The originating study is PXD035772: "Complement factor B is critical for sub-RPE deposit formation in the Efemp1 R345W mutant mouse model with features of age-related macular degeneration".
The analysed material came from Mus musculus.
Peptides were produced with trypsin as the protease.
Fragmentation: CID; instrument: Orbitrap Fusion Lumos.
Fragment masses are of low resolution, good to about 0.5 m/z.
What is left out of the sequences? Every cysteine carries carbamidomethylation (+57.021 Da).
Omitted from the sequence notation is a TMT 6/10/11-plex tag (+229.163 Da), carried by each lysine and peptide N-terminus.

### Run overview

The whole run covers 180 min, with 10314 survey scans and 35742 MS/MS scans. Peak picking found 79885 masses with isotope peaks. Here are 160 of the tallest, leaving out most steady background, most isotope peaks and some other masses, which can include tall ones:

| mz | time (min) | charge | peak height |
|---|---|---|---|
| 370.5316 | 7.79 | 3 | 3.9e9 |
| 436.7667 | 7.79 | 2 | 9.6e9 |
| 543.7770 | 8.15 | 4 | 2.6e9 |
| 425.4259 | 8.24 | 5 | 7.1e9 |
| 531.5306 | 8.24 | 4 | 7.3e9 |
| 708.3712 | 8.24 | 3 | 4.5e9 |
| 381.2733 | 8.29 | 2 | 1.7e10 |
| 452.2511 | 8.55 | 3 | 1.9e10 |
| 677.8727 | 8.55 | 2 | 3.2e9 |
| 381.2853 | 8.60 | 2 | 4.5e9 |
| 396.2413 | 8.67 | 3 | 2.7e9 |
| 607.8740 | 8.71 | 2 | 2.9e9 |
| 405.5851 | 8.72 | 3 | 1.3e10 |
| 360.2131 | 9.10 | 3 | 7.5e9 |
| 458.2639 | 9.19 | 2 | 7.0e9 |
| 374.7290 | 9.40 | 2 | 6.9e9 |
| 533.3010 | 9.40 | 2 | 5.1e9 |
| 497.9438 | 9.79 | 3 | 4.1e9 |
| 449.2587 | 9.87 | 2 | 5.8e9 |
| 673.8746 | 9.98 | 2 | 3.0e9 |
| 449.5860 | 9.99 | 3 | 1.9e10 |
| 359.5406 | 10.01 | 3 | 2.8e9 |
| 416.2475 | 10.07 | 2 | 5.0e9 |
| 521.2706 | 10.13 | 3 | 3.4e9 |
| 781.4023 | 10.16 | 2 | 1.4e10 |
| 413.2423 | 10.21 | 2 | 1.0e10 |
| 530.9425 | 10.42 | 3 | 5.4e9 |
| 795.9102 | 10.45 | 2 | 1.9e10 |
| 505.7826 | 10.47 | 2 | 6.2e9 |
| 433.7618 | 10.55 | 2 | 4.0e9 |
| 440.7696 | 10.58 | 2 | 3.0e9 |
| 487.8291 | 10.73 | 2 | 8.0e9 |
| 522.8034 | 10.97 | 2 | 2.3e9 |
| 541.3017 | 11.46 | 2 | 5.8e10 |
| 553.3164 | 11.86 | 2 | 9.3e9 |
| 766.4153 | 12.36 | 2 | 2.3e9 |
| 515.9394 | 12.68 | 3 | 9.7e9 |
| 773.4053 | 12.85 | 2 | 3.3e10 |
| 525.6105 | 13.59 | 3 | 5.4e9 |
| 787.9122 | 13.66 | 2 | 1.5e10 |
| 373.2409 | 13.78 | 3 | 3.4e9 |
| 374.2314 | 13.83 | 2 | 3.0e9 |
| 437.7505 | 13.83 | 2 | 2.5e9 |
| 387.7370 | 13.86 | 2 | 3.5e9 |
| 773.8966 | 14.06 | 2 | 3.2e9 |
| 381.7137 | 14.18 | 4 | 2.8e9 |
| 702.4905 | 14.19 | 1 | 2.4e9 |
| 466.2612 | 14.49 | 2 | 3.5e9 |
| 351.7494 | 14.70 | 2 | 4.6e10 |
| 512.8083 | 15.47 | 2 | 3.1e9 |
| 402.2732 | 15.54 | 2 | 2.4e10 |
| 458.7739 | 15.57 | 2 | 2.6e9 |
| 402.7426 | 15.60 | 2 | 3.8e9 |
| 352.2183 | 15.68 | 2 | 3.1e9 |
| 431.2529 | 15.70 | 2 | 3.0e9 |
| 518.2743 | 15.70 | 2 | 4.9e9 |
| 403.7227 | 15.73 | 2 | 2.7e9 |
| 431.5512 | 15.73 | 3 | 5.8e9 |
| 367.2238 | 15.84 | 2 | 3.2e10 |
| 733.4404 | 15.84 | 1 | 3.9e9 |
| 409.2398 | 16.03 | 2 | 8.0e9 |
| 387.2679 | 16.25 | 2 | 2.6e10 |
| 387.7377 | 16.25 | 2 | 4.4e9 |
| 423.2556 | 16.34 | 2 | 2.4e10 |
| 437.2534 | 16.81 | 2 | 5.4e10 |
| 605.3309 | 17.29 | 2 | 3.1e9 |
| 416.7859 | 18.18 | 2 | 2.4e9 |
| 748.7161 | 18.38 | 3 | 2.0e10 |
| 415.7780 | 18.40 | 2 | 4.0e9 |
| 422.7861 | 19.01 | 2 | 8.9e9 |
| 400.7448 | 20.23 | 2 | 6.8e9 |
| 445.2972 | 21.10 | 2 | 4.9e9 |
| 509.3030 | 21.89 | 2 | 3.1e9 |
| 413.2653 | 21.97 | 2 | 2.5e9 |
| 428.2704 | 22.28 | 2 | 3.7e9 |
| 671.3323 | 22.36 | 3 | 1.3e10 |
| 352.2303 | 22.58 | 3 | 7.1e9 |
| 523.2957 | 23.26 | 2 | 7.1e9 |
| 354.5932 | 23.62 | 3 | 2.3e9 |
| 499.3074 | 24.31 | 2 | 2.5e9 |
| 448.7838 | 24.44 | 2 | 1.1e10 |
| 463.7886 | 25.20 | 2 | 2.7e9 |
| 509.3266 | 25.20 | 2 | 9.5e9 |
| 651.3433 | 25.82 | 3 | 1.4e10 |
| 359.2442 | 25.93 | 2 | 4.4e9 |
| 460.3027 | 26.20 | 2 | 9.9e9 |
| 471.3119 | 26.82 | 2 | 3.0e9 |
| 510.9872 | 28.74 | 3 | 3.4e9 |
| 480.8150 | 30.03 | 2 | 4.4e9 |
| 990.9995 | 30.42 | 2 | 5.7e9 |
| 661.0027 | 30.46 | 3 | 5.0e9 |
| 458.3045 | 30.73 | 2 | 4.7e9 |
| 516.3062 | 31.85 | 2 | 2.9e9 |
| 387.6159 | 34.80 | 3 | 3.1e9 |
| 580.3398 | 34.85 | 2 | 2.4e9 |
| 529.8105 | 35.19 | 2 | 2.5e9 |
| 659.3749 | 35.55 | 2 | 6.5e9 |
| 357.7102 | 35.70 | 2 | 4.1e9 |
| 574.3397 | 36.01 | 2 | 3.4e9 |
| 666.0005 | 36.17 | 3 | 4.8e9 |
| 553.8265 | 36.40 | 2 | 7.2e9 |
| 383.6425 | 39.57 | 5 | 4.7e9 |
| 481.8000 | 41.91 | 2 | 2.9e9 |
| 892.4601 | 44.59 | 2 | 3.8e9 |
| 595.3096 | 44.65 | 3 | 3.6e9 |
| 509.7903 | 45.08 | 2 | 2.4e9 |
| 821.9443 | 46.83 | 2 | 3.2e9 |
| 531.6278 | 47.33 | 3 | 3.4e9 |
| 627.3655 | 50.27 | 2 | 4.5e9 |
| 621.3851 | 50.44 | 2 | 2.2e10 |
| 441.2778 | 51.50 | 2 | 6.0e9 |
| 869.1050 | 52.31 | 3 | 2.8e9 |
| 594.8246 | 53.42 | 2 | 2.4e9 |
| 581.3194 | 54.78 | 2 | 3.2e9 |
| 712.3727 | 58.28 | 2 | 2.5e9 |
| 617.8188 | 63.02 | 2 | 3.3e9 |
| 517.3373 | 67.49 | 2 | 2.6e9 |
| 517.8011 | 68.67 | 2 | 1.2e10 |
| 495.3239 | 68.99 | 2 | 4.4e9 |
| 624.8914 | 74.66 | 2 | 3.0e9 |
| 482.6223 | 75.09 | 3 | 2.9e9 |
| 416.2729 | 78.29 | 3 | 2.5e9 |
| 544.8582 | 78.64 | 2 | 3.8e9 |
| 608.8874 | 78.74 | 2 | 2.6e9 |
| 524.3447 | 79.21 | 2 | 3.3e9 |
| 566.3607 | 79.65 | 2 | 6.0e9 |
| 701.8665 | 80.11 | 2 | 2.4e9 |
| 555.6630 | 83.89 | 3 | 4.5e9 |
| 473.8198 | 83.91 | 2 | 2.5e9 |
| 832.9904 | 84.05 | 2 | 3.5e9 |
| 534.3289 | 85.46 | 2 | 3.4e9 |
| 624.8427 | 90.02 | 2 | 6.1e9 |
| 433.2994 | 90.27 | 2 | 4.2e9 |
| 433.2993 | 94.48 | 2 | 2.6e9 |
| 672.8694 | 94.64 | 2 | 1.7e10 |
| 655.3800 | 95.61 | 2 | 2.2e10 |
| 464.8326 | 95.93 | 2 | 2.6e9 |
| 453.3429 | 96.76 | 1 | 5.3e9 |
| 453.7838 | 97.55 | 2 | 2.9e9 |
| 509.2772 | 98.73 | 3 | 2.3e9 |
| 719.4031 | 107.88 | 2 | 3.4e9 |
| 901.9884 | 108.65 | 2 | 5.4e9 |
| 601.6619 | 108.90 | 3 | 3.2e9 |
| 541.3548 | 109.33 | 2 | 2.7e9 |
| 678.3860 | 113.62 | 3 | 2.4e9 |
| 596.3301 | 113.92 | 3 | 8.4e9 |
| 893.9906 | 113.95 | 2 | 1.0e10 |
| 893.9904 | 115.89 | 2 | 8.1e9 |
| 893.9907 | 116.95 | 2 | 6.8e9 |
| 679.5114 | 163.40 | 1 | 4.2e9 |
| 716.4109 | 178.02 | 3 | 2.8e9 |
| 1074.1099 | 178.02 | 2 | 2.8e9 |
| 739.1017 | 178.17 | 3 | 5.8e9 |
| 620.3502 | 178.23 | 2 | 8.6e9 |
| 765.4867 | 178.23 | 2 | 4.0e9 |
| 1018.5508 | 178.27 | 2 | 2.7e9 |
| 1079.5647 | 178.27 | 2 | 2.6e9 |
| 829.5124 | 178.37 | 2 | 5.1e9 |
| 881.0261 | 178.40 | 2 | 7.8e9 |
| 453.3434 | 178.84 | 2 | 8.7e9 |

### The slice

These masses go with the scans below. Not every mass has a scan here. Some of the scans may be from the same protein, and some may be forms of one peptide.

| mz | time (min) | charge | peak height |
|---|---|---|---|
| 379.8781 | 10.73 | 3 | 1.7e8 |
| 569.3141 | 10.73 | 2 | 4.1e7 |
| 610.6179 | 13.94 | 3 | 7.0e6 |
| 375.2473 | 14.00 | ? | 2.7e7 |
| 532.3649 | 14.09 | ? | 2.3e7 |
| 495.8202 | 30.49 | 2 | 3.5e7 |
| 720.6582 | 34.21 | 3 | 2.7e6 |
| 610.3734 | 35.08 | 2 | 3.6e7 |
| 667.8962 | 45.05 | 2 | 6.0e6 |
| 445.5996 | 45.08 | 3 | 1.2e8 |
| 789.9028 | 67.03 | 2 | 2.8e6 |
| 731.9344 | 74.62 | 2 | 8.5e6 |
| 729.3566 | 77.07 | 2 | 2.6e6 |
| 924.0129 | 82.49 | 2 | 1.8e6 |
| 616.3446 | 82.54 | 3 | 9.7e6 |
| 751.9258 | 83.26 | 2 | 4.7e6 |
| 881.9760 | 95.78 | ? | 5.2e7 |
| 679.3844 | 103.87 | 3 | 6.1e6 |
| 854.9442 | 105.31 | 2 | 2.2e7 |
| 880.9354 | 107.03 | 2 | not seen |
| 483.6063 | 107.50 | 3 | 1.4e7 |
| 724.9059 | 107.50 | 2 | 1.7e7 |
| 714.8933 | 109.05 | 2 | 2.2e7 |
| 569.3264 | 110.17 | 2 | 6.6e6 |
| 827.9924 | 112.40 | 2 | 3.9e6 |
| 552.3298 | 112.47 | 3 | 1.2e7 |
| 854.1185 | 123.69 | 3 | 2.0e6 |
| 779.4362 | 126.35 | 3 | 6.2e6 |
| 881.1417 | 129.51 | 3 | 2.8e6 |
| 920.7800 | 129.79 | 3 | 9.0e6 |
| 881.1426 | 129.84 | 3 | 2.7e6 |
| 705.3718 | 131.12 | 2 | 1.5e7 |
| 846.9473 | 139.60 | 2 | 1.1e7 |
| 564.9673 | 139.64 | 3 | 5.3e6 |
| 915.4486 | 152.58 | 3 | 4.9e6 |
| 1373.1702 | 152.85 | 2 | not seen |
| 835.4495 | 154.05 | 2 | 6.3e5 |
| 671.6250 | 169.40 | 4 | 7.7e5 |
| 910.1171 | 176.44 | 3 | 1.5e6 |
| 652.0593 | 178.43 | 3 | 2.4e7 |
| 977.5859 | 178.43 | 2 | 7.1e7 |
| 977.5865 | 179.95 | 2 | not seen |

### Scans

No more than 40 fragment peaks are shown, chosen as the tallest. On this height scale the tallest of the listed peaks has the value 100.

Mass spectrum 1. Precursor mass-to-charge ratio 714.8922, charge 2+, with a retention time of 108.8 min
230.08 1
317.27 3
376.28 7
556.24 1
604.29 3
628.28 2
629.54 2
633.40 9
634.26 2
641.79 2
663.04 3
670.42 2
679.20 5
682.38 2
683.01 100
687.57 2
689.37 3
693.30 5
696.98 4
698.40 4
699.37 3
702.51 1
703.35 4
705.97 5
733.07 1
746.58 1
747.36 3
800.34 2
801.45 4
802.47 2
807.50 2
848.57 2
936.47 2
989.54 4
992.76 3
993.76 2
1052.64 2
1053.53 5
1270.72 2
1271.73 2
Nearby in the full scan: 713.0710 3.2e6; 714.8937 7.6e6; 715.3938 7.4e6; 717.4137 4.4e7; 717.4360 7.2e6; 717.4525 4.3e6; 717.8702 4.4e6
Peptide matches:
#1 M(+15.99)ATFEIDK: high, 90%
From: Insulin-degrading enzyme (Ide, Q9JHR7)
Ions assigned: 376.28: y1, 604.29: y3, 1053.53: b7, 705.97: p-H2O 2+

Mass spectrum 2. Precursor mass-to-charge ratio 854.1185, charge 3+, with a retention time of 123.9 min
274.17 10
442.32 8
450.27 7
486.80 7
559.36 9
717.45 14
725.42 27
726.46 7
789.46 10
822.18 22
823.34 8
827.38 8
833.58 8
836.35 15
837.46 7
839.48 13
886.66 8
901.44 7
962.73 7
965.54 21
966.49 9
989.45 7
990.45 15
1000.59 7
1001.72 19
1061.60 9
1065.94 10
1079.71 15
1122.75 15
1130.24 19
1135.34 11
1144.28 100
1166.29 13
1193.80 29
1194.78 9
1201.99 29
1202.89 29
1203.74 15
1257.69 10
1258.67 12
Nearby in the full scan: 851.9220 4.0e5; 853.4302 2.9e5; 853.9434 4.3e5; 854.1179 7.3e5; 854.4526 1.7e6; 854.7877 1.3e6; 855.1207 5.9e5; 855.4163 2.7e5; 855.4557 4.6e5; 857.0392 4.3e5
Peptide matches:
#1 SLETENSALQLQVTEREEVR: very high, 99%
From: Lamin-B1 (Lmnb1, P14733)
Ions assigned: 274.17: y2, 1258.67: y10, 886.66: y15 2+, 1001.72: y17 2+, 1065.94: y18 2+, 1122.75: y19 2+, 559.36: b3, 789.46: b5, 990.45: b7, 1061.60: b8, 822.18: b13 2+, 1079.71: b17 2+, 1144.28: b18 2+, 1193.80: b19 2+, 901.44: y7-NH3, 1000.59: y8-NH3

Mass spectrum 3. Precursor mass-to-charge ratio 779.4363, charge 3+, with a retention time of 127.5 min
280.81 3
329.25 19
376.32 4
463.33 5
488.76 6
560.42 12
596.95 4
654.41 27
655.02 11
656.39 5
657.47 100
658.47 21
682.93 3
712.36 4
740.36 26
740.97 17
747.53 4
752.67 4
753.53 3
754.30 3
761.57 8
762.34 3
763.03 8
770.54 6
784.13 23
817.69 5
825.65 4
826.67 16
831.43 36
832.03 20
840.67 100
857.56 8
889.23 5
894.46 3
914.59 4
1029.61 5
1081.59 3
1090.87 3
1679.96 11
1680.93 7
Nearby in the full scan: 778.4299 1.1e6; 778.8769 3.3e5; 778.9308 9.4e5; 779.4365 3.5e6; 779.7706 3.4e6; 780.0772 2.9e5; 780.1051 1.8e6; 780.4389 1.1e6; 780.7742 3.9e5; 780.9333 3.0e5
Peptide matches:
#1 FKLESEDGDSIPPSK: very high, 99%
From: Phosducin (Pdc, Q9QW08)
Ions assigned: 376.32: y1, 463.33: y2, 560.42: y3, 280.81: y3 2+, 657.47: y4, 329.25: y4 2+, 770.54: y5, 857.56: y6, 1029.61: y8, 488.76: b4 2+, 596.95: b6 2+, 682.93: b8 2+, 740.36: b9 2+, 784.13: b10 2+, 1679.96: b11, 840.67: b11 2+, 889.23: b12 2+, 752.67: y5-H2O, 831.43: b11-H2O 2+, 654.41: b7 2+ or y14 3+, 658.47: y4 isotope, 1680.93: b11 isotope

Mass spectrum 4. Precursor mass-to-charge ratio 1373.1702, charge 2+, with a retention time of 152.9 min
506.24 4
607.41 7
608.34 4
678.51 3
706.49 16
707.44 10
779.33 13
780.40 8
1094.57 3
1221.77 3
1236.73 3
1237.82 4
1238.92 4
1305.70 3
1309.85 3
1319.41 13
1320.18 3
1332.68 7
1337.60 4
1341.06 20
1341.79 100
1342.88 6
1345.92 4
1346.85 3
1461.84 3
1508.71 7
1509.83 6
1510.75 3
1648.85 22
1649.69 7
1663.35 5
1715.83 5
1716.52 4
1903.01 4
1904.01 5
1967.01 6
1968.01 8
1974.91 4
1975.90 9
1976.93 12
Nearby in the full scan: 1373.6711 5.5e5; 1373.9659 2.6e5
Peptide matches:
#1 ITYVPM(+15.99)TGGAPSMVTVDGTDTETR via the M+1 peak: moderate, 65%
#2 ITYVP(+15.99)MTGGAPSMVTVDGTDTETR via the M+1 peak: very low, 20%
These differ only in where the modification sits.
From: Tenascin (Tnc, Q80YX1)
Ions assigned for the first candidate: 506.24: y4, 779.33: y7, 1094.57: y10, 1508.71: y14, 607.41: b3, 706.49: b4, 1236.73: b10, 678.51: a4, 1305.70: a11, 780.40: y7 isotope, 1509.83: y14 isotope

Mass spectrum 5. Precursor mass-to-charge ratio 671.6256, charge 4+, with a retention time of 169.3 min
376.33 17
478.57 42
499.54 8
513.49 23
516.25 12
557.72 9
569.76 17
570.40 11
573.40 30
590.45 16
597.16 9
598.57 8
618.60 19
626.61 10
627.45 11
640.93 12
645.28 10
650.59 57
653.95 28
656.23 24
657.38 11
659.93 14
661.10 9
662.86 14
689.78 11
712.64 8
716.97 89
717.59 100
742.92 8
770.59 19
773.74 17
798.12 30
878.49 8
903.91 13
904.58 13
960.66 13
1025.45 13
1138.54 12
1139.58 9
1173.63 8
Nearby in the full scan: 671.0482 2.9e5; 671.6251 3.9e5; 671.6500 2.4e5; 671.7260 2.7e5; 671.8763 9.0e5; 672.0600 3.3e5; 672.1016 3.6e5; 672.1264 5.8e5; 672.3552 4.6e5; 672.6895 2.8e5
Peptide matches: no confident match

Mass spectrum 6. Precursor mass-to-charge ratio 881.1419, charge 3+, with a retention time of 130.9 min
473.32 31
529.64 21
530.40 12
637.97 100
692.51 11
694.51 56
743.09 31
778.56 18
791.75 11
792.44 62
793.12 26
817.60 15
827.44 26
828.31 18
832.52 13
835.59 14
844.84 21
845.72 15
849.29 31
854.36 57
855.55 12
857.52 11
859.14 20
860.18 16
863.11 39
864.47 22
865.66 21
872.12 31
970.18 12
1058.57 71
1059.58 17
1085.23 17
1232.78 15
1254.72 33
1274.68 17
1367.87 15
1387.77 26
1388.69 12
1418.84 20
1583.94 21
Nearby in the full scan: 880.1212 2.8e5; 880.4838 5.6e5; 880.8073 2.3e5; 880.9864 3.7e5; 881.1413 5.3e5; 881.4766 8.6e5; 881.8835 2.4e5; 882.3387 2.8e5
Peptide matches:
#1 YRSEVPPTDIPVPEETEPK: very high, 99%
From: Glucosidase 2 subunit beta (Prkcsh, O08795)
Ions assigned: 473.32: y2, 832.52: y5, 1254.72: y9, 1367.87: y10, 864.47: b5, 1274.68: b9, 637.97: b9 2+, 1387.77: b10, 694.51: b10 2+, 743.09: b11 2+, 970.18: b15 2+, 1085.23: b17 2+, 792.44: y12 2+ or b12 2+, 1058.57: y7 or b7, 1583.94: y12 or b12, 1388.69: b10 isotope

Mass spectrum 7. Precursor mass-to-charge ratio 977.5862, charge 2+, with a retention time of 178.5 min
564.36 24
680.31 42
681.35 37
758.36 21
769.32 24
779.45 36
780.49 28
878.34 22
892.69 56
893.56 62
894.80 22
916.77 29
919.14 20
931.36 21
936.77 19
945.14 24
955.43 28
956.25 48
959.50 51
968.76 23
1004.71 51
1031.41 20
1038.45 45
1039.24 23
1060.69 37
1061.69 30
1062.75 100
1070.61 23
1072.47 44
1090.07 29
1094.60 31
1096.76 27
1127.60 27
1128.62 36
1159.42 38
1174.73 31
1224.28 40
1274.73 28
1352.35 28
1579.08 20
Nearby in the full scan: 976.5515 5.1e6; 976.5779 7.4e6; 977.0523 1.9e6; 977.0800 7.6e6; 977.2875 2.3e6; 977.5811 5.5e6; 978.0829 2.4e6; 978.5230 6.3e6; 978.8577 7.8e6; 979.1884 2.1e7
Peptide matches:
#1 FSTDVLPTLLVYK: high, 90%
From: Phosducin (Pdc, Q9QW08)
Ions assigned: 1062.75: y7, 1274.73: y9, 680.31: b4, 779.45: b5, 892.69: b6, 1579.08: b12, 968.76: p-H2O 2+

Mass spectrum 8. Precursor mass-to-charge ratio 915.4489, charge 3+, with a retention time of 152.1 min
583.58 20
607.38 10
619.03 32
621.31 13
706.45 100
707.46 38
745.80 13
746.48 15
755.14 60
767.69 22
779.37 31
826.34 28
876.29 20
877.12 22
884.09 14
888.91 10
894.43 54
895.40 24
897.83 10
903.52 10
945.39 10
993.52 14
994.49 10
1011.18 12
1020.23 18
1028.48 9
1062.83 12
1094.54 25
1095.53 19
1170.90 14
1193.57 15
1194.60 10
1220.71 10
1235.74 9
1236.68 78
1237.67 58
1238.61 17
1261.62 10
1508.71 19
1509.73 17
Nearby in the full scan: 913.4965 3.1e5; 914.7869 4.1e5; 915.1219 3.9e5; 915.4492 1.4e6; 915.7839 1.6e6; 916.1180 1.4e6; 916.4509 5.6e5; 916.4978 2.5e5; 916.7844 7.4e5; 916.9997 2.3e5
Peptide matches:
#1 ITYVPM(+15.99)TGGAPSMVTVDGTDTETR: high, 90%
From: Tenascin (Tnc, Q80YX1)
Ions assigned: 621.31: y5, 779.37: y7, 894.43: y8, 993.52: y9, 1094.54: y10, 1193.57: y11, 1508.71: y14, 755.14: y14 2+, 897.83: y18 2+, 1020.23: y20 2+, 607.38: b3, 1236.68: b10, 619.03: b10 2+, 826.34: b14 2+, 1062.83: b19 2+, 1170.90: b21 2+, 888.91: y18-H2O 2+, 1011.18: y20-H2O 2+, 706.45: b4 or y13 2+, 876.29: y8-H2O or b15 2+, 895.40: y8 isotope, 994.49: y9 isotope, 1095.53: y10 isotope, 1194.60: y11 isotope, 1237.67: b10 isotope, 1509.73: y14 isotope

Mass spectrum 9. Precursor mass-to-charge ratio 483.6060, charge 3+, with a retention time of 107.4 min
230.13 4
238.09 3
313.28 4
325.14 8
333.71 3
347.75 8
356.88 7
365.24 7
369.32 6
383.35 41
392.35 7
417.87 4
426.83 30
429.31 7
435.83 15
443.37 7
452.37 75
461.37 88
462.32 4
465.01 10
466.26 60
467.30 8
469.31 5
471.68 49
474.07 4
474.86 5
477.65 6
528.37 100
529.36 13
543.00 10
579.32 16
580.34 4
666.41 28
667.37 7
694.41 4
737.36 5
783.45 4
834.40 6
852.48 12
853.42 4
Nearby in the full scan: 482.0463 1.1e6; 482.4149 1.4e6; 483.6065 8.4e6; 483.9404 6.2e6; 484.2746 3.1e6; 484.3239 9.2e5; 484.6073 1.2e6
Peptide matches:
#1 AAGVPSASITW(+3.99)R: high, 90%
From: Basement membrane-specific heparan sulfate proteoglycan core protein (Hspg2, Q05793)
Ions assigned: 365.24: y2, 466.26: y3, 579.32: y4, 666.41: y5, 333.71: y5 2+, 737.36: y6, 369.32: y6 2+, 461.37: y8 2+, 429.31: b3, 528.37: b4, 356.88: b6 2+, 783.45: b7, 392.35: b7 2+, 435.83: b8 2+, 543.00: b10 2+, 452.37: y8-H2O 2+, 694.41: b6-H2O, 347.75: b6-H2O 2+, 383.35: b7-H2O 2+, 852.48: b8-H2O, 426.83: b8-H2O 2+, 467.30: y3 isotope, 529.36: b4 isotope, 580.34: y4 isotope, 667.37: y5 isotope, 853.42: b8-H2O isotope

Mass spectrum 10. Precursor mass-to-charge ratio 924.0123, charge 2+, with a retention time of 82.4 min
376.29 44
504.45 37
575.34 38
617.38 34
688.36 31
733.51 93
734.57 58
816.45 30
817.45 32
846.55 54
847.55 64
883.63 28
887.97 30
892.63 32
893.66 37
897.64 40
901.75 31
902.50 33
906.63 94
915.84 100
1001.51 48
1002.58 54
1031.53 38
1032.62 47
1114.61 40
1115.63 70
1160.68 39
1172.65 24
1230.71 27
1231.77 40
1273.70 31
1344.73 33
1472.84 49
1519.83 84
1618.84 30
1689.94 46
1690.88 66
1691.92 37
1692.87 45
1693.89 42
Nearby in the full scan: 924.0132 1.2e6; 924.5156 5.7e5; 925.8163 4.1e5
Peptide matches:
#1 VCQAQNALGTAQK: very high, 99%
From: Basement membrane-specific heparan sulfate proteoglycan core protein (Hspg2, Q05793)
Ions assigned: 376.29: y1, 504.45: y2, 575.34: y3, 733.51: y5, 846.55: y6, 1031.53: y8, 1230.71: y10, 617.38: b3, 688.36: b4, 816.45: b5, 1001.51: b7, 1114.61: b8, 734.57: y5 isotope

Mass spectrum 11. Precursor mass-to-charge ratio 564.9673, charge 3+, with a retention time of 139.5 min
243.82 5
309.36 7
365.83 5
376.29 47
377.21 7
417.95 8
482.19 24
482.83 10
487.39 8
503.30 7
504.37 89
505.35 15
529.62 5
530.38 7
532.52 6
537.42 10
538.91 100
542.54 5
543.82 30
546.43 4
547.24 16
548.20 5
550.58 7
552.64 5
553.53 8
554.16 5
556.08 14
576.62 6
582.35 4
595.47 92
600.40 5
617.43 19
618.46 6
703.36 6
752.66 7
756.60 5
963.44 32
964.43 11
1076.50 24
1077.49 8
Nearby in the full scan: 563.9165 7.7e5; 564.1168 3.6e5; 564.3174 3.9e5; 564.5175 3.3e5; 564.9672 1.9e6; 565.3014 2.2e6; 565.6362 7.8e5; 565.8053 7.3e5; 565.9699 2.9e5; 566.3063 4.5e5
Peptide matches:
#1 DDDAGMELLQK: very high, 99%
From: Stromelysin-1 (Mmp3, P28862)
Ions assigned: 376.29: y1, 504.37: y2, 617.43: y3, 309.36: y3 2+, 365.83: y4 2+, 703.36: b5, 963.44: b7, 482.19: b7 2+, 1076.50: b8, 538.91: b8 2+, 595.47: b9 2+, 600.40: y3-NH3, 547.24: a3, 377.21: y1 isotope, 505.35: y2 isotope, 618.46: y3 isotope, 964.43: b7 isotope, 1077.49: b8 isotope

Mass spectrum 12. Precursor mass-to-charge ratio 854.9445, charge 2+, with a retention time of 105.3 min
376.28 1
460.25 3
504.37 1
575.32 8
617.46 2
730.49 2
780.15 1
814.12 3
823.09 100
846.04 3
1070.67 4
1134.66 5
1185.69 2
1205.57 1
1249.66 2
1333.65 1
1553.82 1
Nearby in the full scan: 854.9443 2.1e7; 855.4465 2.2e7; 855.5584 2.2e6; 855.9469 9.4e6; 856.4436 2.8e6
Against scan 11, this peptide measures about 15.99 Da heavier. Shared peaks include that scan's y1, y2 and y3.
Peptide matches:
#1 DDDAGM(+15.99)ELLQK: high, 90%
From: Stromelysin-1 (Mmp3, P28862)
Ions assigned: 376.28: y1, 504.37: y2, 617.46: y3, 730.49: y4, 1134.66: y8, 1249.66: y9, 460.25: b2, 575.32: b3, 1205.57: b9, 1333.65: b10, 846.04: p-H2O 2+

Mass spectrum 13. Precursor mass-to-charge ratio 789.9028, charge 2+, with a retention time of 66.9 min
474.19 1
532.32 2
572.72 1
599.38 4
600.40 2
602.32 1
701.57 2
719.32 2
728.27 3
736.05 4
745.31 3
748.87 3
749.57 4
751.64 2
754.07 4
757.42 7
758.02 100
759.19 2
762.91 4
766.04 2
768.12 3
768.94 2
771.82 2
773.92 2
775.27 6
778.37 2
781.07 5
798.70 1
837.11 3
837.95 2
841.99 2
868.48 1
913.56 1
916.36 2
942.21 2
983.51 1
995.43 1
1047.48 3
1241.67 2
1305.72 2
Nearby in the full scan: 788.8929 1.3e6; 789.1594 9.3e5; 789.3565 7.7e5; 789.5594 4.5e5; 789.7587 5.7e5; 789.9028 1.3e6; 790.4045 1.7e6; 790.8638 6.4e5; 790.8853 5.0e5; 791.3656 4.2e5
Peptide matches:
#1 NSTPSAELM(+15.99)EVR: high, 90%
From: Neurobeachin (Nbea, Q9EPN1)
Ions assigned: 1047.48: y9, 916.36: b7, 1305.72: b10, 775.27: y6-NH3, 781.07: p-H2O 2+

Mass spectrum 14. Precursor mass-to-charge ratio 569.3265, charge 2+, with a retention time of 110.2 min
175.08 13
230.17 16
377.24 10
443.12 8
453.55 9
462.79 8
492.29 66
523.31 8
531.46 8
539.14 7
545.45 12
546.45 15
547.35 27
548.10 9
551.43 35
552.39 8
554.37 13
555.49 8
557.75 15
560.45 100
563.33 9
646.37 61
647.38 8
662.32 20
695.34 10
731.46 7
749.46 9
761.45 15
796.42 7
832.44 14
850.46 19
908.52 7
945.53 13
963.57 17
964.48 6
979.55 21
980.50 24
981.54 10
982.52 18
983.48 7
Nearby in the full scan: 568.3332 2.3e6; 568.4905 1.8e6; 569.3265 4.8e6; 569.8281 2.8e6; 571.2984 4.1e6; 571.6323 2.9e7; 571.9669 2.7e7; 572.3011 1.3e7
Peptide matches:
#1 FDAVSTLR: low, 50%
#2 FDAVSTIR: low, 50%
The sequence fits with Ile and with Leu.
From: Stromelysin-1 (Mmp3, P28862) (or a close relative)
Ions assigned for the first candidate: 175.08: y1, 646.37: y6, 761.45: y7, 377.24: b1, 492.29: b2, 563.33: b3, 662.32: b4, 749.46: b5, 850.46: b6, 963.57: b7, 545.45: b3-H2O, 731.46: b5-H2O, 832.44: b6-H2O, 945.53: b7-H2O, 560.45: p-H2O 2+, 647.38: y6 isotope, 964.48: b7 isotope

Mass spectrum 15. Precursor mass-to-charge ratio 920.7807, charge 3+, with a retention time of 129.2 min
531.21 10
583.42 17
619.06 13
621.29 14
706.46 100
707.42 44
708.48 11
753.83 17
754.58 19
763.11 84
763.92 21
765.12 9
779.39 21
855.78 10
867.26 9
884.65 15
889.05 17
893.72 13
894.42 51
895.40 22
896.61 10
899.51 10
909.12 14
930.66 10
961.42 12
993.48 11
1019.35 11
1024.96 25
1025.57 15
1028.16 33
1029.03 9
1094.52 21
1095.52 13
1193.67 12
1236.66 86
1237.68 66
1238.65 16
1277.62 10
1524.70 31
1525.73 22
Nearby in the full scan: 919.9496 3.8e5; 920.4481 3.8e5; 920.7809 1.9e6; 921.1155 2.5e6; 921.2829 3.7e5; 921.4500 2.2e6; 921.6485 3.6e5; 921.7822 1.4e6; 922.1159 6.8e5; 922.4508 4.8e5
Against scan 8, the neutral mass is about 16.00 Da heavier. The peaks in common include scan 8's b10, b10 2+, y5, y7, y8, y9, y10 and y11. Shifted by that mass, divided by the ion's charge: scan 8's y14 to 1524.70, y14 2+ to 763.11, y20 2+ to 1028.16.
Peptide matches:
#1 ITYVPM(+15.99)TGGAPSM(+15.99)VTVDGTDTETR: high, 90%
From: Tenascin (Tnc, Q80YX1)
Ions assigned: 621.29: y5, 779.39: y7, 894.42: y8, 993.48: y9, 1094.52: y10, 1193.67: y11, 1524.70: y14, 763.11: y14 2+, 855.78: y17 2+, 1028.16: y20 2+, 706.46: b4, 583.42: b9 2+, 1236.66: b10, 619.06: b10 2+, 884.65: b15 2+, 753.83: y14-H2O 2+, 707.42: b4 isotope, 895.40: y8 isotope, 1095.52: y10 isotope, 1237.68: b10 isotope, 1525.73: y14 isotope

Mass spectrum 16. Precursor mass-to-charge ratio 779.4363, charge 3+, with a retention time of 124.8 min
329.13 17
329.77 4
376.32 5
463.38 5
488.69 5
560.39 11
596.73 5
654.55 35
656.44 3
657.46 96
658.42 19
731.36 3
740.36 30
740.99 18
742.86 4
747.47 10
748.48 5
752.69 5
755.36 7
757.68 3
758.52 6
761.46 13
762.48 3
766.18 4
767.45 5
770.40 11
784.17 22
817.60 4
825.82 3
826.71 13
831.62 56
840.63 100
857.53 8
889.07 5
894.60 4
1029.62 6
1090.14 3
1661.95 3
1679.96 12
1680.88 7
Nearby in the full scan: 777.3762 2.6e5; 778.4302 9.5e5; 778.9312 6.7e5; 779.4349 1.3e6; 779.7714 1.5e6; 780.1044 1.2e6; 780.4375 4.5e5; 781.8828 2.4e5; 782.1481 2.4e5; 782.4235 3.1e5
The same precursor as scan 3, but 3 min earlier. The peaks in common include scan 3's y1, y2, y3, y4, y4 2+, y5, y6 and y8.
Peptide matches:
#1 FKLESEDGDSIPPSK: very high, 99%
From: Phosducin (Pdc, Q9QW08)
Ions assigned: 376.32: y1, 463.38: y2, 560.39: y3, 657.46: y4, 329.13: y4 2+, 770.40: y5, 857.53: y6, 1029.62: y8, 654.55: b7 2+, 740.36: b9 2+, 784.17: b10 2+, 1679.96: b11, 840.63: b11 2+, 889.07: b12 2+, 731.36: b9-H2O 2+, 1661.95: b11-H2O, 831.62: b11-H2O 2+, 658.42: y4 isotope, 1680.88: b11 isotope

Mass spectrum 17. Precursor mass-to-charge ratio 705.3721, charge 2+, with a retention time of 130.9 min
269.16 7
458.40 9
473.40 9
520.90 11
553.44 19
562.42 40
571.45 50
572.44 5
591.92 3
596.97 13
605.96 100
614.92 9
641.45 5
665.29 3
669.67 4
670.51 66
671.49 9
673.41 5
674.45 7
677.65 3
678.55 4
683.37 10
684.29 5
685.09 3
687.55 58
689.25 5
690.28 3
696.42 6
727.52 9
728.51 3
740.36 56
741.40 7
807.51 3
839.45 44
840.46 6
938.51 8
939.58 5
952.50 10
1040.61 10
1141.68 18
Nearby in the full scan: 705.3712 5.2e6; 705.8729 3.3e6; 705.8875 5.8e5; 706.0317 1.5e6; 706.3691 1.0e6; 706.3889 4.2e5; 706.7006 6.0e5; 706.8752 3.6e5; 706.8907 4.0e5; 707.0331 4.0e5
Peptide matches:
#1 EVIVGPDTTSY: very high, 99%
From: Tenascin (Tnc, Q80YX1)
Ions assigned: 269.16: y2, 683.37: y6, 740.36: y7, 839.45: y8, 952.50: y9, 458.40: b2, 571.45: b3, 670.51: b4, 727.52: b5, 939.58: b7, 1040.61: b8, 1141.68: b9, 665.29: y6-H2O, 553.44: b3-H2O, 807.51: b6-NH3, 696.42: p-H2O 2+, 572.44: b3 isotope, 671.49: b4 isotope, 684.29: y6 isotope, 728.51: b5 isotope, 741.40: y7 isotope, 840.46: y8 isotope

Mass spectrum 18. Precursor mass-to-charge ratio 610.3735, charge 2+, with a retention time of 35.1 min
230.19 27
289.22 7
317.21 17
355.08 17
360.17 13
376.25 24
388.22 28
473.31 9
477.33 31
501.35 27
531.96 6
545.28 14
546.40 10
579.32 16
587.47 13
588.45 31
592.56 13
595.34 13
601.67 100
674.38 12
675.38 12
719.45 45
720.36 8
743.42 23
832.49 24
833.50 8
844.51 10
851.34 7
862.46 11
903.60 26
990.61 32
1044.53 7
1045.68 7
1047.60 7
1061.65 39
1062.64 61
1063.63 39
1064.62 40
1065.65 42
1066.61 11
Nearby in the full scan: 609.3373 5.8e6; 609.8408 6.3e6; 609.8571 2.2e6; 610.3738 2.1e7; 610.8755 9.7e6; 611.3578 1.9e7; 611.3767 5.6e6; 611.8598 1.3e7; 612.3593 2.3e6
Peptide matches:
#1 SALNQTK: moderate, 75%
From: Visual system homeobox 2 (Vsx2, Q61412), if the peptide is right
Ions assigned: 376.25: y1, 477.33: y2, 719.45: y4, 832.49: y5, 903.60: y6, 317.21: b1, 388.22: b2, 501.35: b3, 743.42: b5, 844.51: b6, 289.22: a1, 473.31: a3, 360.17: a2 or y4 2+, 587.47: y3-H2O or a4, 601.67: p-H2O 2+, 720.36: y4 isotope, 833.50: y5 isotope

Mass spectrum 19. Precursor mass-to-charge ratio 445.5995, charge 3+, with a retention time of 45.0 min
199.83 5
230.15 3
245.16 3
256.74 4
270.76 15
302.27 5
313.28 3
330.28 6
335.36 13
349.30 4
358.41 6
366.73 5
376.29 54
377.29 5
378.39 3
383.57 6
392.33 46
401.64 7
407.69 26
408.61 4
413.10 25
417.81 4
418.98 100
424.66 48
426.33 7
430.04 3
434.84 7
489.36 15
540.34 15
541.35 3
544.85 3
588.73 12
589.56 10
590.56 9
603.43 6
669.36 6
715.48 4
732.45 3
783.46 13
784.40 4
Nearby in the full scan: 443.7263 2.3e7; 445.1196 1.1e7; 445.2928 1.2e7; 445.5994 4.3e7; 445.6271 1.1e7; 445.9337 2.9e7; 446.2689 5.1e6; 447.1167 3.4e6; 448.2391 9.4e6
Peptide matches:
#1 QPYNNLK: high, 90%
From: Cyclin-dependent kinase 10 (Cdk10, Q3UMM4)
Ions assigned: 376.29: y1, 603.43: y3, 732.45: b4, 366.73: b4 2+, 330.28: a1, 489.36: y2 or y6 2+, 377.29: y1 isotope

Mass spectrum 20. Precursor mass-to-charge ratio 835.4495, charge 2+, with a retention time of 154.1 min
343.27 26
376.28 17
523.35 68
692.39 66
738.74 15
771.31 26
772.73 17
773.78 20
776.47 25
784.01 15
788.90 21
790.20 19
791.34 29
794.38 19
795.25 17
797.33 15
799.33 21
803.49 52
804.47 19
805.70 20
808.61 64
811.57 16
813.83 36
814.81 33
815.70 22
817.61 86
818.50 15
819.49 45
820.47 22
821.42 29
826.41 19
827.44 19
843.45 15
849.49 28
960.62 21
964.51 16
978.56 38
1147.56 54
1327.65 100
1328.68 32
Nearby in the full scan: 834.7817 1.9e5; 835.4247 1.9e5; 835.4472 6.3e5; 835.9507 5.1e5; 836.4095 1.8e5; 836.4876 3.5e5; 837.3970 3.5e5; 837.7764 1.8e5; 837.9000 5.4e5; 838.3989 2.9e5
Peptide matches:
#1 LSFDQ(+0.98)PNDFK: high, 85%
From: Basement membrane-specific heparan sulfate proteoglycan core protein (Hspg2, Q05793)
Ions assigned: 376.28: y1, 523.35: y2, 849.49: y5, 978.56: y6, 1327.65: y9, 343.27: b1, 692.39: b4, 821.42: b5, 1147.56: b8, 803.49: b5-H2O, 826.41: p-H2O 2+, 804.47: b5-H2O isotope, 1328.68: y9 isotope

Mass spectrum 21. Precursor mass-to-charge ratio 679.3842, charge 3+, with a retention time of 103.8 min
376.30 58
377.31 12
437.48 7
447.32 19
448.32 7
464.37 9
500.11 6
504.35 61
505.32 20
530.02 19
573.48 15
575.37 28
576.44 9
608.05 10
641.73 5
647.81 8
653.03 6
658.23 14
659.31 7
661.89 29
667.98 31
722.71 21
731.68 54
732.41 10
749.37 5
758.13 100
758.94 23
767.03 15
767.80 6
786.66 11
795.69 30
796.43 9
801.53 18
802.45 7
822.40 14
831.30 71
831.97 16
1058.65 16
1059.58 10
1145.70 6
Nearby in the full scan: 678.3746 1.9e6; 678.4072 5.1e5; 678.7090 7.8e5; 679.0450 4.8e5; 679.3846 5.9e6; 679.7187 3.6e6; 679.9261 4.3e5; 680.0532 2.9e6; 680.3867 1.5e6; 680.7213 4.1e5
Peptide matches:
#1 GNVSTISGLSSQTAGAK: very high, 99%
From: Neurobeachin (Nbea, Q9EPN1)
Ions assigned: 376.30: y1, 447.32: y2, 504.35: y3, 575.37: y4, 801.53: b6, 1058.65: b9, 530.02: b9 2+, 1145.70: b10, 573.48: b10 2+, 731.68: b13 2+, 767.03: b14 2+, 795.69: b15 2+, 831.30: b16 2+, 464.37: b8-H2O 2+, 608.05: b11-H2O 2+, 758.13: b14-H2O 2+, 786.66: b15-H2O 2+, 377.31: y1 isotope, 448.32: y2 isotope, 505.32: y3 isotope, 576.44: y4 isotope, 802.45: b6 isotope, 1059.58: b9 isotope

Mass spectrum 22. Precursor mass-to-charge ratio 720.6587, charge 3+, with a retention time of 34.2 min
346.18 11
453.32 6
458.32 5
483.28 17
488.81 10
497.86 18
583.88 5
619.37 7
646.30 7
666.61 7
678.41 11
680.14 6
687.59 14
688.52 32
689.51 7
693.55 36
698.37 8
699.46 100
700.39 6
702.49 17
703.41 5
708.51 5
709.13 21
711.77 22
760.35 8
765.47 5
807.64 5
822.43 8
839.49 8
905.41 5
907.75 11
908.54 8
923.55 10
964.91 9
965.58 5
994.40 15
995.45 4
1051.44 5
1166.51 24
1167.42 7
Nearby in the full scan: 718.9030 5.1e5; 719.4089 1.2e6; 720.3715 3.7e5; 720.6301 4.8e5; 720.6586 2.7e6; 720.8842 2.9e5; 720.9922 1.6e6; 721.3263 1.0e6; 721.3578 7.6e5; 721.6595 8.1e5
Peptide matches:
#1 VEGYSGTAGDSM(+15.99)NYHNGR: very high, 99%
From: Tenascin (Tnc, Q80YX1)
Ions assigned: 346.18: y3, 483.28: y4, 646.30: y5, 760.35: y6, 994.40: y8, 1166.51: y10, 619.37: y11 2+, 698.37: y13 2+, 458.32: b2, 678.41: b4, 765.47: b5, 822.43: b6, 923.55: b7, 1051.44: b9, 839.49: b14 2+, 964.91: b16 2+, 905.41: b7-H2O, 497.86: y8 2+ or b8 2+, 995.45: y8 isotope, 1167.42: y10 isotope

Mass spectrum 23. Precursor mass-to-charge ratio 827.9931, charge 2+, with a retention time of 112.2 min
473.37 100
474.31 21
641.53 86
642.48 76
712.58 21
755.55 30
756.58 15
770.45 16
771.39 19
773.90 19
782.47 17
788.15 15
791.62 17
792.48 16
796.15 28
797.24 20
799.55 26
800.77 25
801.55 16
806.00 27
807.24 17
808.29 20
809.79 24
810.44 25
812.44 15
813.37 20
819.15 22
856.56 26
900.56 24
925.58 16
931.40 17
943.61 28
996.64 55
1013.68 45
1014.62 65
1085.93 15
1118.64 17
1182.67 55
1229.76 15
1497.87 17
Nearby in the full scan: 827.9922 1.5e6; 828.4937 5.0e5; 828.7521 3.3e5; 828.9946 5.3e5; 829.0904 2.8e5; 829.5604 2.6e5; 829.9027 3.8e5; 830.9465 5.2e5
Peptide matches:
#1 PVTDLTSAPAPK: very high, 99%
From: Intersectin-1 (Itsn1, Q9Z0R4)
Ions assigned: 473.37: y2, 641.53: y4, 712.58: y5, 799.55: y6, 900.56: y7, 1013.68: y8, 1229.76: y10, 755.55: b5, 856.56: b6, 943.61: b7, 1014.62: b8, 1182.67: b10, 782.47: y6-NH3, 925.58: b7-H2O, 996.64: b8-H2O or y8-NH3, 819.15: p-H2O 2+, 474.31: y2 isotope, 756.58: b5 isotope

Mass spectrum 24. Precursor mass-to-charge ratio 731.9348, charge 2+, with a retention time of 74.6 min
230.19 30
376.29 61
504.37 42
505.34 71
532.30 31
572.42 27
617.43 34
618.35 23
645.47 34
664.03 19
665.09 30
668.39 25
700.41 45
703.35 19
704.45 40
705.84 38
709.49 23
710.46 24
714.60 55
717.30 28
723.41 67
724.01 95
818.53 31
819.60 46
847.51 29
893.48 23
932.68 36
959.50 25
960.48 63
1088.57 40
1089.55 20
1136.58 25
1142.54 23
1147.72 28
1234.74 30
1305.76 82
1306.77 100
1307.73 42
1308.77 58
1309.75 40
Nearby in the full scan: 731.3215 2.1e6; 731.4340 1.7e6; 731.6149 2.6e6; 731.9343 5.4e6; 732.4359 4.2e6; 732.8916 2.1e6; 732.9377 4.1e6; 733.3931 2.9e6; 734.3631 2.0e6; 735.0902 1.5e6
Peptide matches:
#1 SSQLSNLQK: very high, 99%
From: Lamin-B1 (Lmnb1, P14733)
Ions assigned: 617.43: y3, 818.53: y5, 532.30: b3, 645.47: b4, 959.50: b7, 376.29: y1 or a2, 504.37: y2 or a3, 723.41: p-H2O 2+

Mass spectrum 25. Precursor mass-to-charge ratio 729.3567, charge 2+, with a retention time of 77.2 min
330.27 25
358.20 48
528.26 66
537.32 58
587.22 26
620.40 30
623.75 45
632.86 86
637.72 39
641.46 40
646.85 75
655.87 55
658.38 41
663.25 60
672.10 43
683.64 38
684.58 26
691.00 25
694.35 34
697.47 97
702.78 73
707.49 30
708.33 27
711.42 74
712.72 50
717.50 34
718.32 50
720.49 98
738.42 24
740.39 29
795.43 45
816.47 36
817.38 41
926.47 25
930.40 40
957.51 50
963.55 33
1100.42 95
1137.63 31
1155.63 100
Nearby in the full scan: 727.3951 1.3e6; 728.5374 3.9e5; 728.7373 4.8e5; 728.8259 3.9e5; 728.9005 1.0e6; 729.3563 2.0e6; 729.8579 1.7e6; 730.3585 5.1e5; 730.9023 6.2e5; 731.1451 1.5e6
Peptide matches:
#1 QPGEVCGPTHF: very high, 99%
From: Basement membrane-specific heparan sulfate proteoglycan core protein (Hspg2, Q05793)
Ions assigned: 718.32: y6, 817.38: y7, 1100.42: y10, 358.20: b1, 641.46: b4, 740.39: b5, 957.51: b7, 1155.63: b9, 330.27: a1, 720.49: p-H2O 2+

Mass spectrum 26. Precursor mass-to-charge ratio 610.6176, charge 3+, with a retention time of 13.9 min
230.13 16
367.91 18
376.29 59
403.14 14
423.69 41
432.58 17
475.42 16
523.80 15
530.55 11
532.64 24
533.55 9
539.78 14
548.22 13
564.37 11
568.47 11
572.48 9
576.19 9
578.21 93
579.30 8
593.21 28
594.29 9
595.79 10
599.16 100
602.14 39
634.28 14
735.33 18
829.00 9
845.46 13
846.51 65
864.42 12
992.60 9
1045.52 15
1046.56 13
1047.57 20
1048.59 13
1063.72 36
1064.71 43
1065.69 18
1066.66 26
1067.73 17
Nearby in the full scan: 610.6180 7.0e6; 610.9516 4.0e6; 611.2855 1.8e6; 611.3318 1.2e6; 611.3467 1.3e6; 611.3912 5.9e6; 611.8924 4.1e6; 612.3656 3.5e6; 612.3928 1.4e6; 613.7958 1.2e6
Peptide matches:
#1 SYNTGSQQTCANNR: very high, 99%
From: Nidogen-1 (Nid1, P10493)
Ions assigned: 403.14: y3, 634.28: y5, 735.33: y6, 432.58: y7 2+, 539.78: y9 2+, 568.47: y10 2+, 548.22: b8 2+, 599.16: b9 2+, 475.42: b7-H2O 2+

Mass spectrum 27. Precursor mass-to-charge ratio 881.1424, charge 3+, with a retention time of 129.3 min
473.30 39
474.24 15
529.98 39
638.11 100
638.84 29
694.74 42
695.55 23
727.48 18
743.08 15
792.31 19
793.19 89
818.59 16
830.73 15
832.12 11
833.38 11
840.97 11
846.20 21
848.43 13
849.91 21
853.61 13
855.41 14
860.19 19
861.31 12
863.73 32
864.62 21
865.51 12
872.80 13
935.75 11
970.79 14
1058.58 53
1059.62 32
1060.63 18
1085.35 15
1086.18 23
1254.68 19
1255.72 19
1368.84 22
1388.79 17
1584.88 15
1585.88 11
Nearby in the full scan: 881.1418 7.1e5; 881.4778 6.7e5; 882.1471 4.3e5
Same precursor as scan 6, but 2 min earlier. Shared peaks include that scan's b9 2+, b10 2+, b11 2+, b17 2+, y2 and y9.
Peptide matches:
#1 YRSEVPPTDIPVPEETEPK: very high, 99%
From: Glucosidase 2 subunit beta (Prkcsh, O08795)
Ions assigned: 473.30: y2, 1254.68: y9, 638.11: b9 2+, 694.74: b10 2+, 743.08: b11 2+, 1085.35: b17 2+, 529.98: b7 2+ or y7 2+, 792.31: y12 2+ or b12 2+, 832.12: b13-H2O 2+ or y13-H2O 2+, 840.97: y13 2+ or b13 2+, 1058.58: y7 or b7, 474.24: y2 isotope

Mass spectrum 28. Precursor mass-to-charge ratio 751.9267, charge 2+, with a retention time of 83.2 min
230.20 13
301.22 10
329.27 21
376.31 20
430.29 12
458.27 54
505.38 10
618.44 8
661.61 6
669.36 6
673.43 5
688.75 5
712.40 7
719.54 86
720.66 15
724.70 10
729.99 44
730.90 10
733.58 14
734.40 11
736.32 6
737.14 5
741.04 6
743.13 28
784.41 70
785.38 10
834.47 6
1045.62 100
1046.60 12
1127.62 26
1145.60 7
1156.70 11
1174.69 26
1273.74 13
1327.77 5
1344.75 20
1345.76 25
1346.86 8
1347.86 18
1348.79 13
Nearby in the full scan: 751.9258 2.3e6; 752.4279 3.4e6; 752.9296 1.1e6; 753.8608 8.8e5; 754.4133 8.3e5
Peptide matches:
#1 VEPNDTLEK: very high, 99%
From: Ceramide synthase 5 (Cers5, Q9D6K9)
Ions assigned: 376.31: y1, 505.38: y2, 618.44: y3, 719.54: y4, 834.47: y5, 1045.62: y7, 1174.69: y8, 329.27: b1, 458.27: b2, 669.36: b4, 784.41: b5, 1127.62: b8, 1156.70: y8-H2O, 301.22: a1, 430.29: a2, 743.13: p-H2O 2+, 720.66: y4 isotope, 785.38: b5 isotope, 1046.60: y7 isotope

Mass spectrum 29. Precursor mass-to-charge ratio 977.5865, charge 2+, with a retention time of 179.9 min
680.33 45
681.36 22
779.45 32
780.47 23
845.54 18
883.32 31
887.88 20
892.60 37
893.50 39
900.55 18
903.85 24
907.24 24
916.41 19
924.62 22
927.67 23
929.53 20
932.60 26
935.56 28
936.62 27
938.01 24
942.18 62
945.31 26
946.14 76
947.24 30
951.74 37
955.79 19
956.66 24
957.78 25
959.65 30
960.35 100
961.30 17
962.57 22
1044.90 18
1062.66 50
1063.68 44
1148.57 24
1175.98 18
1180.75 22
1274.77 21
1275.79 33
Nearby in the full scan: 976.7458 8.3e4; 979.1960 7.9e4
Same precursor as scan 7. Shared peaks include that scan's b4, b5, b6, y7 and y9.
Peptide matches:
#1 FSTDVLPTLLVYK: high, 90%
From: Phosducin (Pdc, Q9QW08)
Ions assigned: 1062.66: y7, 1175.98: y8, 1274.77: y9, 680.33: b4, 779.45: b5, 892.60: b6, 681.36: b4 isotope

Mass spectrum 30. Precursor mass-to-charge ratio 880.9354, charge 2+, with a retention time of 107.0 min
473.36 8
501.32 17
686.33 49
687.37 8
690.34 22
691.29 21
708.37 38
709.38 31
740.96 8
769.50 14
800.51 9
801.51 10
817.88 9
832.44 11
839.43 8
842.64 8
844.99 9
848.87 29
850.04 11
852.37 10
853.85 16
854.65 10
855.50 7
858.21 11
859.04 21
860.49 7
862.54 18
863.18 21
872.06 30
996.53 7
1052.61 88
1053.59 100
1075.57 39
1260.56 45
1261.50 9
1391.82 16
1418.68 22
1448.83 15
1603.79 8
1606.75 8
Peptide matches:
#1 LGTPFSQDSSYSSR: high, 90%
From: Histone-lysine N-methyltransferase SETD1B (Setd1b, Q8CFT2)
Ions assigned: 686.33: y6, 801.51: y7, 1260.56: y11, 1418.68: y13, 501.32: b3, 832.44: b6, 1075.57: b8, 473.36: a3, 872.06: p-H2O 2+, 687.37: y6 isotope, 1261.50: y11 isotope

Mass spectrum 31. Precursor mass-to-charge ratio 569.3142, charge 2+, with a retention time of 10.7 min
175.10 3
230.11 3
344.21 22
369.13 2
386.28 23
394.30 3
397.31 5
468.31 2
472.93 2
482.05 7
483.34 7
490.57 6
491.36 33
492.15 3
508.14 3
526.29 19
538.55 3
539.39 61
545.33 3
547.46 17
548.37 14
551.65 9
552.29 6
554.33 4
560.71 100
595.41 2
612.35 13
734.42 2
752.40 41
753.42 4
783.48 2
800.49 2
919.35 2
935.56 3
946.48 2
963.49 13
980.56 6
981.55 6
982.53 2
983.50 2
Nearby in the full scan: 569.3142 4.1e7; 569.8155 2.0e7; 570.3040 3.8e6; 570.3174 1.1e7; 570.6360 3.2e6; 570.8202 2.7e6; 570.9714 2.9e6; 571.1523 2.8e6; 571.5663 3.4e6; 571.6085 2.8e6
Peptide matches:
#1 RPETSYR: high, 90%
From: Tenascin (Tnc, Q80YX1)
Ions assigned: 175.10: y1, 526.29: y4, 752.40: y6, 386.28: b1, 483.34: b2, 612.35: b3, 800.49: b5, 963.49: b6, 734.42: y6-H2O, 595.41: b3-NH3, 783.48: b5-NH3, 946.48: b6-NH3, 935.56: a6, 560.71: p-H2O 2+, 753.42: y6 isotope

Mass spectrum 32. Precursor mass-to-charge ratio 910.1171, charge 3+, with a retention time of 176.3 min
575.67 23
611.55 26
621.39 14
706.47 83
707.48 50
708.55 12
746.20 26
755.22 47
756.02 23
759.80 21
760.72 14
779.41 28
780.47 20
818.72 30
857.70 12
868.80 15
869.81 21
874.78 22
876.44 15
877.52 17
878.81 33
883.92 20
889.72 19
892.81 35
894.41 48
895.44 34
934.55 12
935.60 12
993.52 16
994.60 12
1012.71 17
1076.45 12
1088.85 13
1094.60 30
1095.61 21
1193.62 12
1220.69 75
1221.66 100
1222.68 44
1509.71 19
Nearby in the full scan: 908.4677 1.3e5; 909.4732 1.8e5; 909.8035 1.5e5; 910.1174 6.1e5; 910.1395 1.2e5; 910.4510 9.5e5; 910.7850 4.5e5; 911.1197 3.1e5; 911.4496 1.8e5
Relative to scan 8, the neutral mass is about 16.00 Da lighter. Shared peaks include that scan's y5, y7, y8, y9, y10, y11 and y14 2+. Shifted by that mass: scan 8's b10 to 1220.69.
Peptide matches:
#1 ITYVPMTGGAPSMVTVDGTDTETR: high, 90%
From: Tenascin (Tnc, Q80YX1)
Ions assigned: 621.39: y5, 779.41: y7, 894.41: y8, 993.52: y9, 1094.60: y10, 1193.62: y11, 755.22: y14 2+, 934.55: b6, 1220.69: b10, 868.80: b15 2+, 876.44: y8-H2O, 1076.45: y10-H2O, 706.47: b4 or y13 2+, 895.44: y8 isotope, 994.60: y9 isotope, 1095.61: y10 isotope

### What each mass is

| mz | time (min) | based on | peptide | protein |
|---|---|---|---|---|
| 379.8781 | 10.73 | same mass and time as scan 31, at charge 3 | RPETSYR | Tnc |
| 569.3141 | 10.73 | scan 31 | RPETSYR | Tnc |
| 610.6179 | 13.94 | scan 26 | SYNTGSQQTCANNR | Nid1 |
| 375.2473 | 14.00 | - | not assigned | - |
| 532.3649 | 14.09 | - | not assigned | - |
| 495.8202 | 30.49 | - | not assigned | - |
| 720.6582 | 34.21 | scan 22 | VEGYSGTAGDSM(+15.99)NYHNGR | Tnc |
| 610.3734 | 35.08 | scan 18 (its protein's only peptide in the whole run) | SALNQTK (uncertain) | Vsx2, if the peptide is right (rests on one peptide) |
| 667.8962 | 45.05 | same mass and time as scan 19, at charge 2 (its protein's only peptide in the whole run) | QPYNNLK | Cdk10 (rests on one peptide) |
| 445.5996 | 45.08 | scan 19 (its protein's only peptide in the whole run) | QPYNNLK | Cdk10 (rests on one peptide) |
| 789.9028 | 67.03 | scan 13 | NSTPSAELM(+15.99)EVR | Nbea |
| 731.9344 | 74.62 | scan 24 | SSQLSNLQK | Lmnb1 |
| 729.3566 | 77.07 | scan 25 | QPGEVCGPTHF | Hspg2 |
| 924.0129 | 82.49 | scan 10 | VCQAQNALGTAQK | Hspg2 |
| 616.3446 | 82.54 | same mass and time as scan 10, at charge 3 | VCQAQNALGTAQK | Hspg2 |
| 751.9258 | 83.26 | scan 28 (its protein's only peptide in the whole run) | VEPNDTLEK | Cers5 (rests on one peptide) |
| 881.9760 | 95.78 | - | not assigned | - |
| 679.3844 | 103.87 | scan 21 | GNVSTISGLSSQTAGAK | Nbea |
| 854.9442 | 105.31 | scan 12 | DDDAGM(+15.99)ELLQK | Mmp3 |
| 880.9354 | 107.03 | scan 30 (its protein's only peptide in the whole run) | LGTPFSQDSSYSSR | Setd1b (rests on one peptide) |
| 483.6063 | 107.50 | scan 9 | AAGVPSASITW(+3.99)R | Hspg2 |
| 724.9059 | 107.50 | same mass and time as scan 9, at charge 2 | AAGVPSASITW(+3.99)R | Hspg2 |
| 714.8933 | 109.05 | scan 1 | M(+15.99)ATFEIDK | Ide |
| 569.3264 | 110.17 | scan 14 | FDAVSTLR (I or L uncertain) | Mmp3 (or a close relative) |
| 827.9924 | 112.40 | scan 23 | PVTDLTSAPAPK | Itsn1 |
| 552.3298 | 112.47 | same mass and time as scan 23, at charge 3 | PVTDLTSAPAPK | Itsn1 |
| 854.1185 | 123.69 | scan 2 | SLETENSALQLQVTEREEVR | Lmnb1 |
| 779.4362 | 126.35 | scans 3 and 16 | FKLESEDGDSIPPSK | Pdc |
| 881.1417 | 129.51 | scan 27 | YRSEVPPTDIPVPEETEPK | Prkcsh |
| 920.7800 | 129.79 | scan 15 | ITYVPM(+15.99)TGGAPSM(+15.99)VTVDGTDTETR | Tnc |
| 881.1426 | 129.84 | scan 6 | YRSEVPPTDIPVPEETEPK | Prkcsh |
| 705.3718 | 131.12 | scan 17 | EVIVGPDTTSY | Tnc |
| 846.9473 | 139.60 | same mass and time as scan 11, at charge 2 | DDDAGMELLQK | Mmp3 |
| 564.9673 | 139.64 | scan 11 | DDDAGMELLQK | Mmp3 |
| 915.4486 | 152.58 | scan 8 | ITYVPM(+15.99)TGGAPSMVTVDGTDTETR | Tnc |
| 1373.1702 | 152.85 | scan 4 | ITYVPM(+15.99)TGGAPSMVTVDGTDTETR via the M+1 peak (site uncertain) | Tnc |
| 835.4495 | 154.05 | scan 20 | LSFDQ(+0.98)PNDFK | Hspg2 |
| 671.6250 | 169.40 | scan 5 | not assigned | - |
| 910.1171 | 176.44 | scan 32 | ITYVPMTGGAPSMVTVDGTDTETR | Tnc |
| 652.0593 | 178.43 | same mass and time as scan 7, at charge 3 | FSTDVLPTLLVYK | Pdc |
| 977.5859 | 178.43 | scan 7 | FSTDVLPTLLVYK | Pdc |
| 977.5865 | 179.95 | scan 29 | FSTDVLPTLLVYK | Pdc |

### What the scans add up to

- Scans 2 and 24: 2 peptides of Lamin-B1 (Lmnb1, P14733). These scans cover residues 53-72 and 305-313 of its 588 residues.
- Scans 3, 7, 16 and 29: 2 peptides of Phosducin (Pdc, Q9QW08). These scans cover residues 32-46 and 179-191 of its 244 residues.
- Scans 4, 8, 15, 17, 22, 31 and 32: 4 peptides of Tenascin (Tnc, Q80YX1). These scans cover residues 763-769, 1651-1674, 1839-1849 and 2012-2029 of its 2110 residues.
- Scans 9, 10, 20 and 25: 4 peptides of Basement membrane-specific heparan sulfate proteoglycan core protein (Hspg2, Q05793). These scans cover residues 363-373, 542-551, 1978-1989 and 2505-2517 of its 3707 residues.
- Scans 11, 12 and 14: 2 peptides of Stromelysin-1 (Mmp3, P28862). These scans cover residues 26-36 and 296-303 of its 477 residues. 1 of the peptides could also come from a close relative.
- Scans 13 and 21: 2 peptides of Neurobeachin (Nbea, Q9EPN1). These scans cover residues 844-855 and 969-985 of its 2936 residues.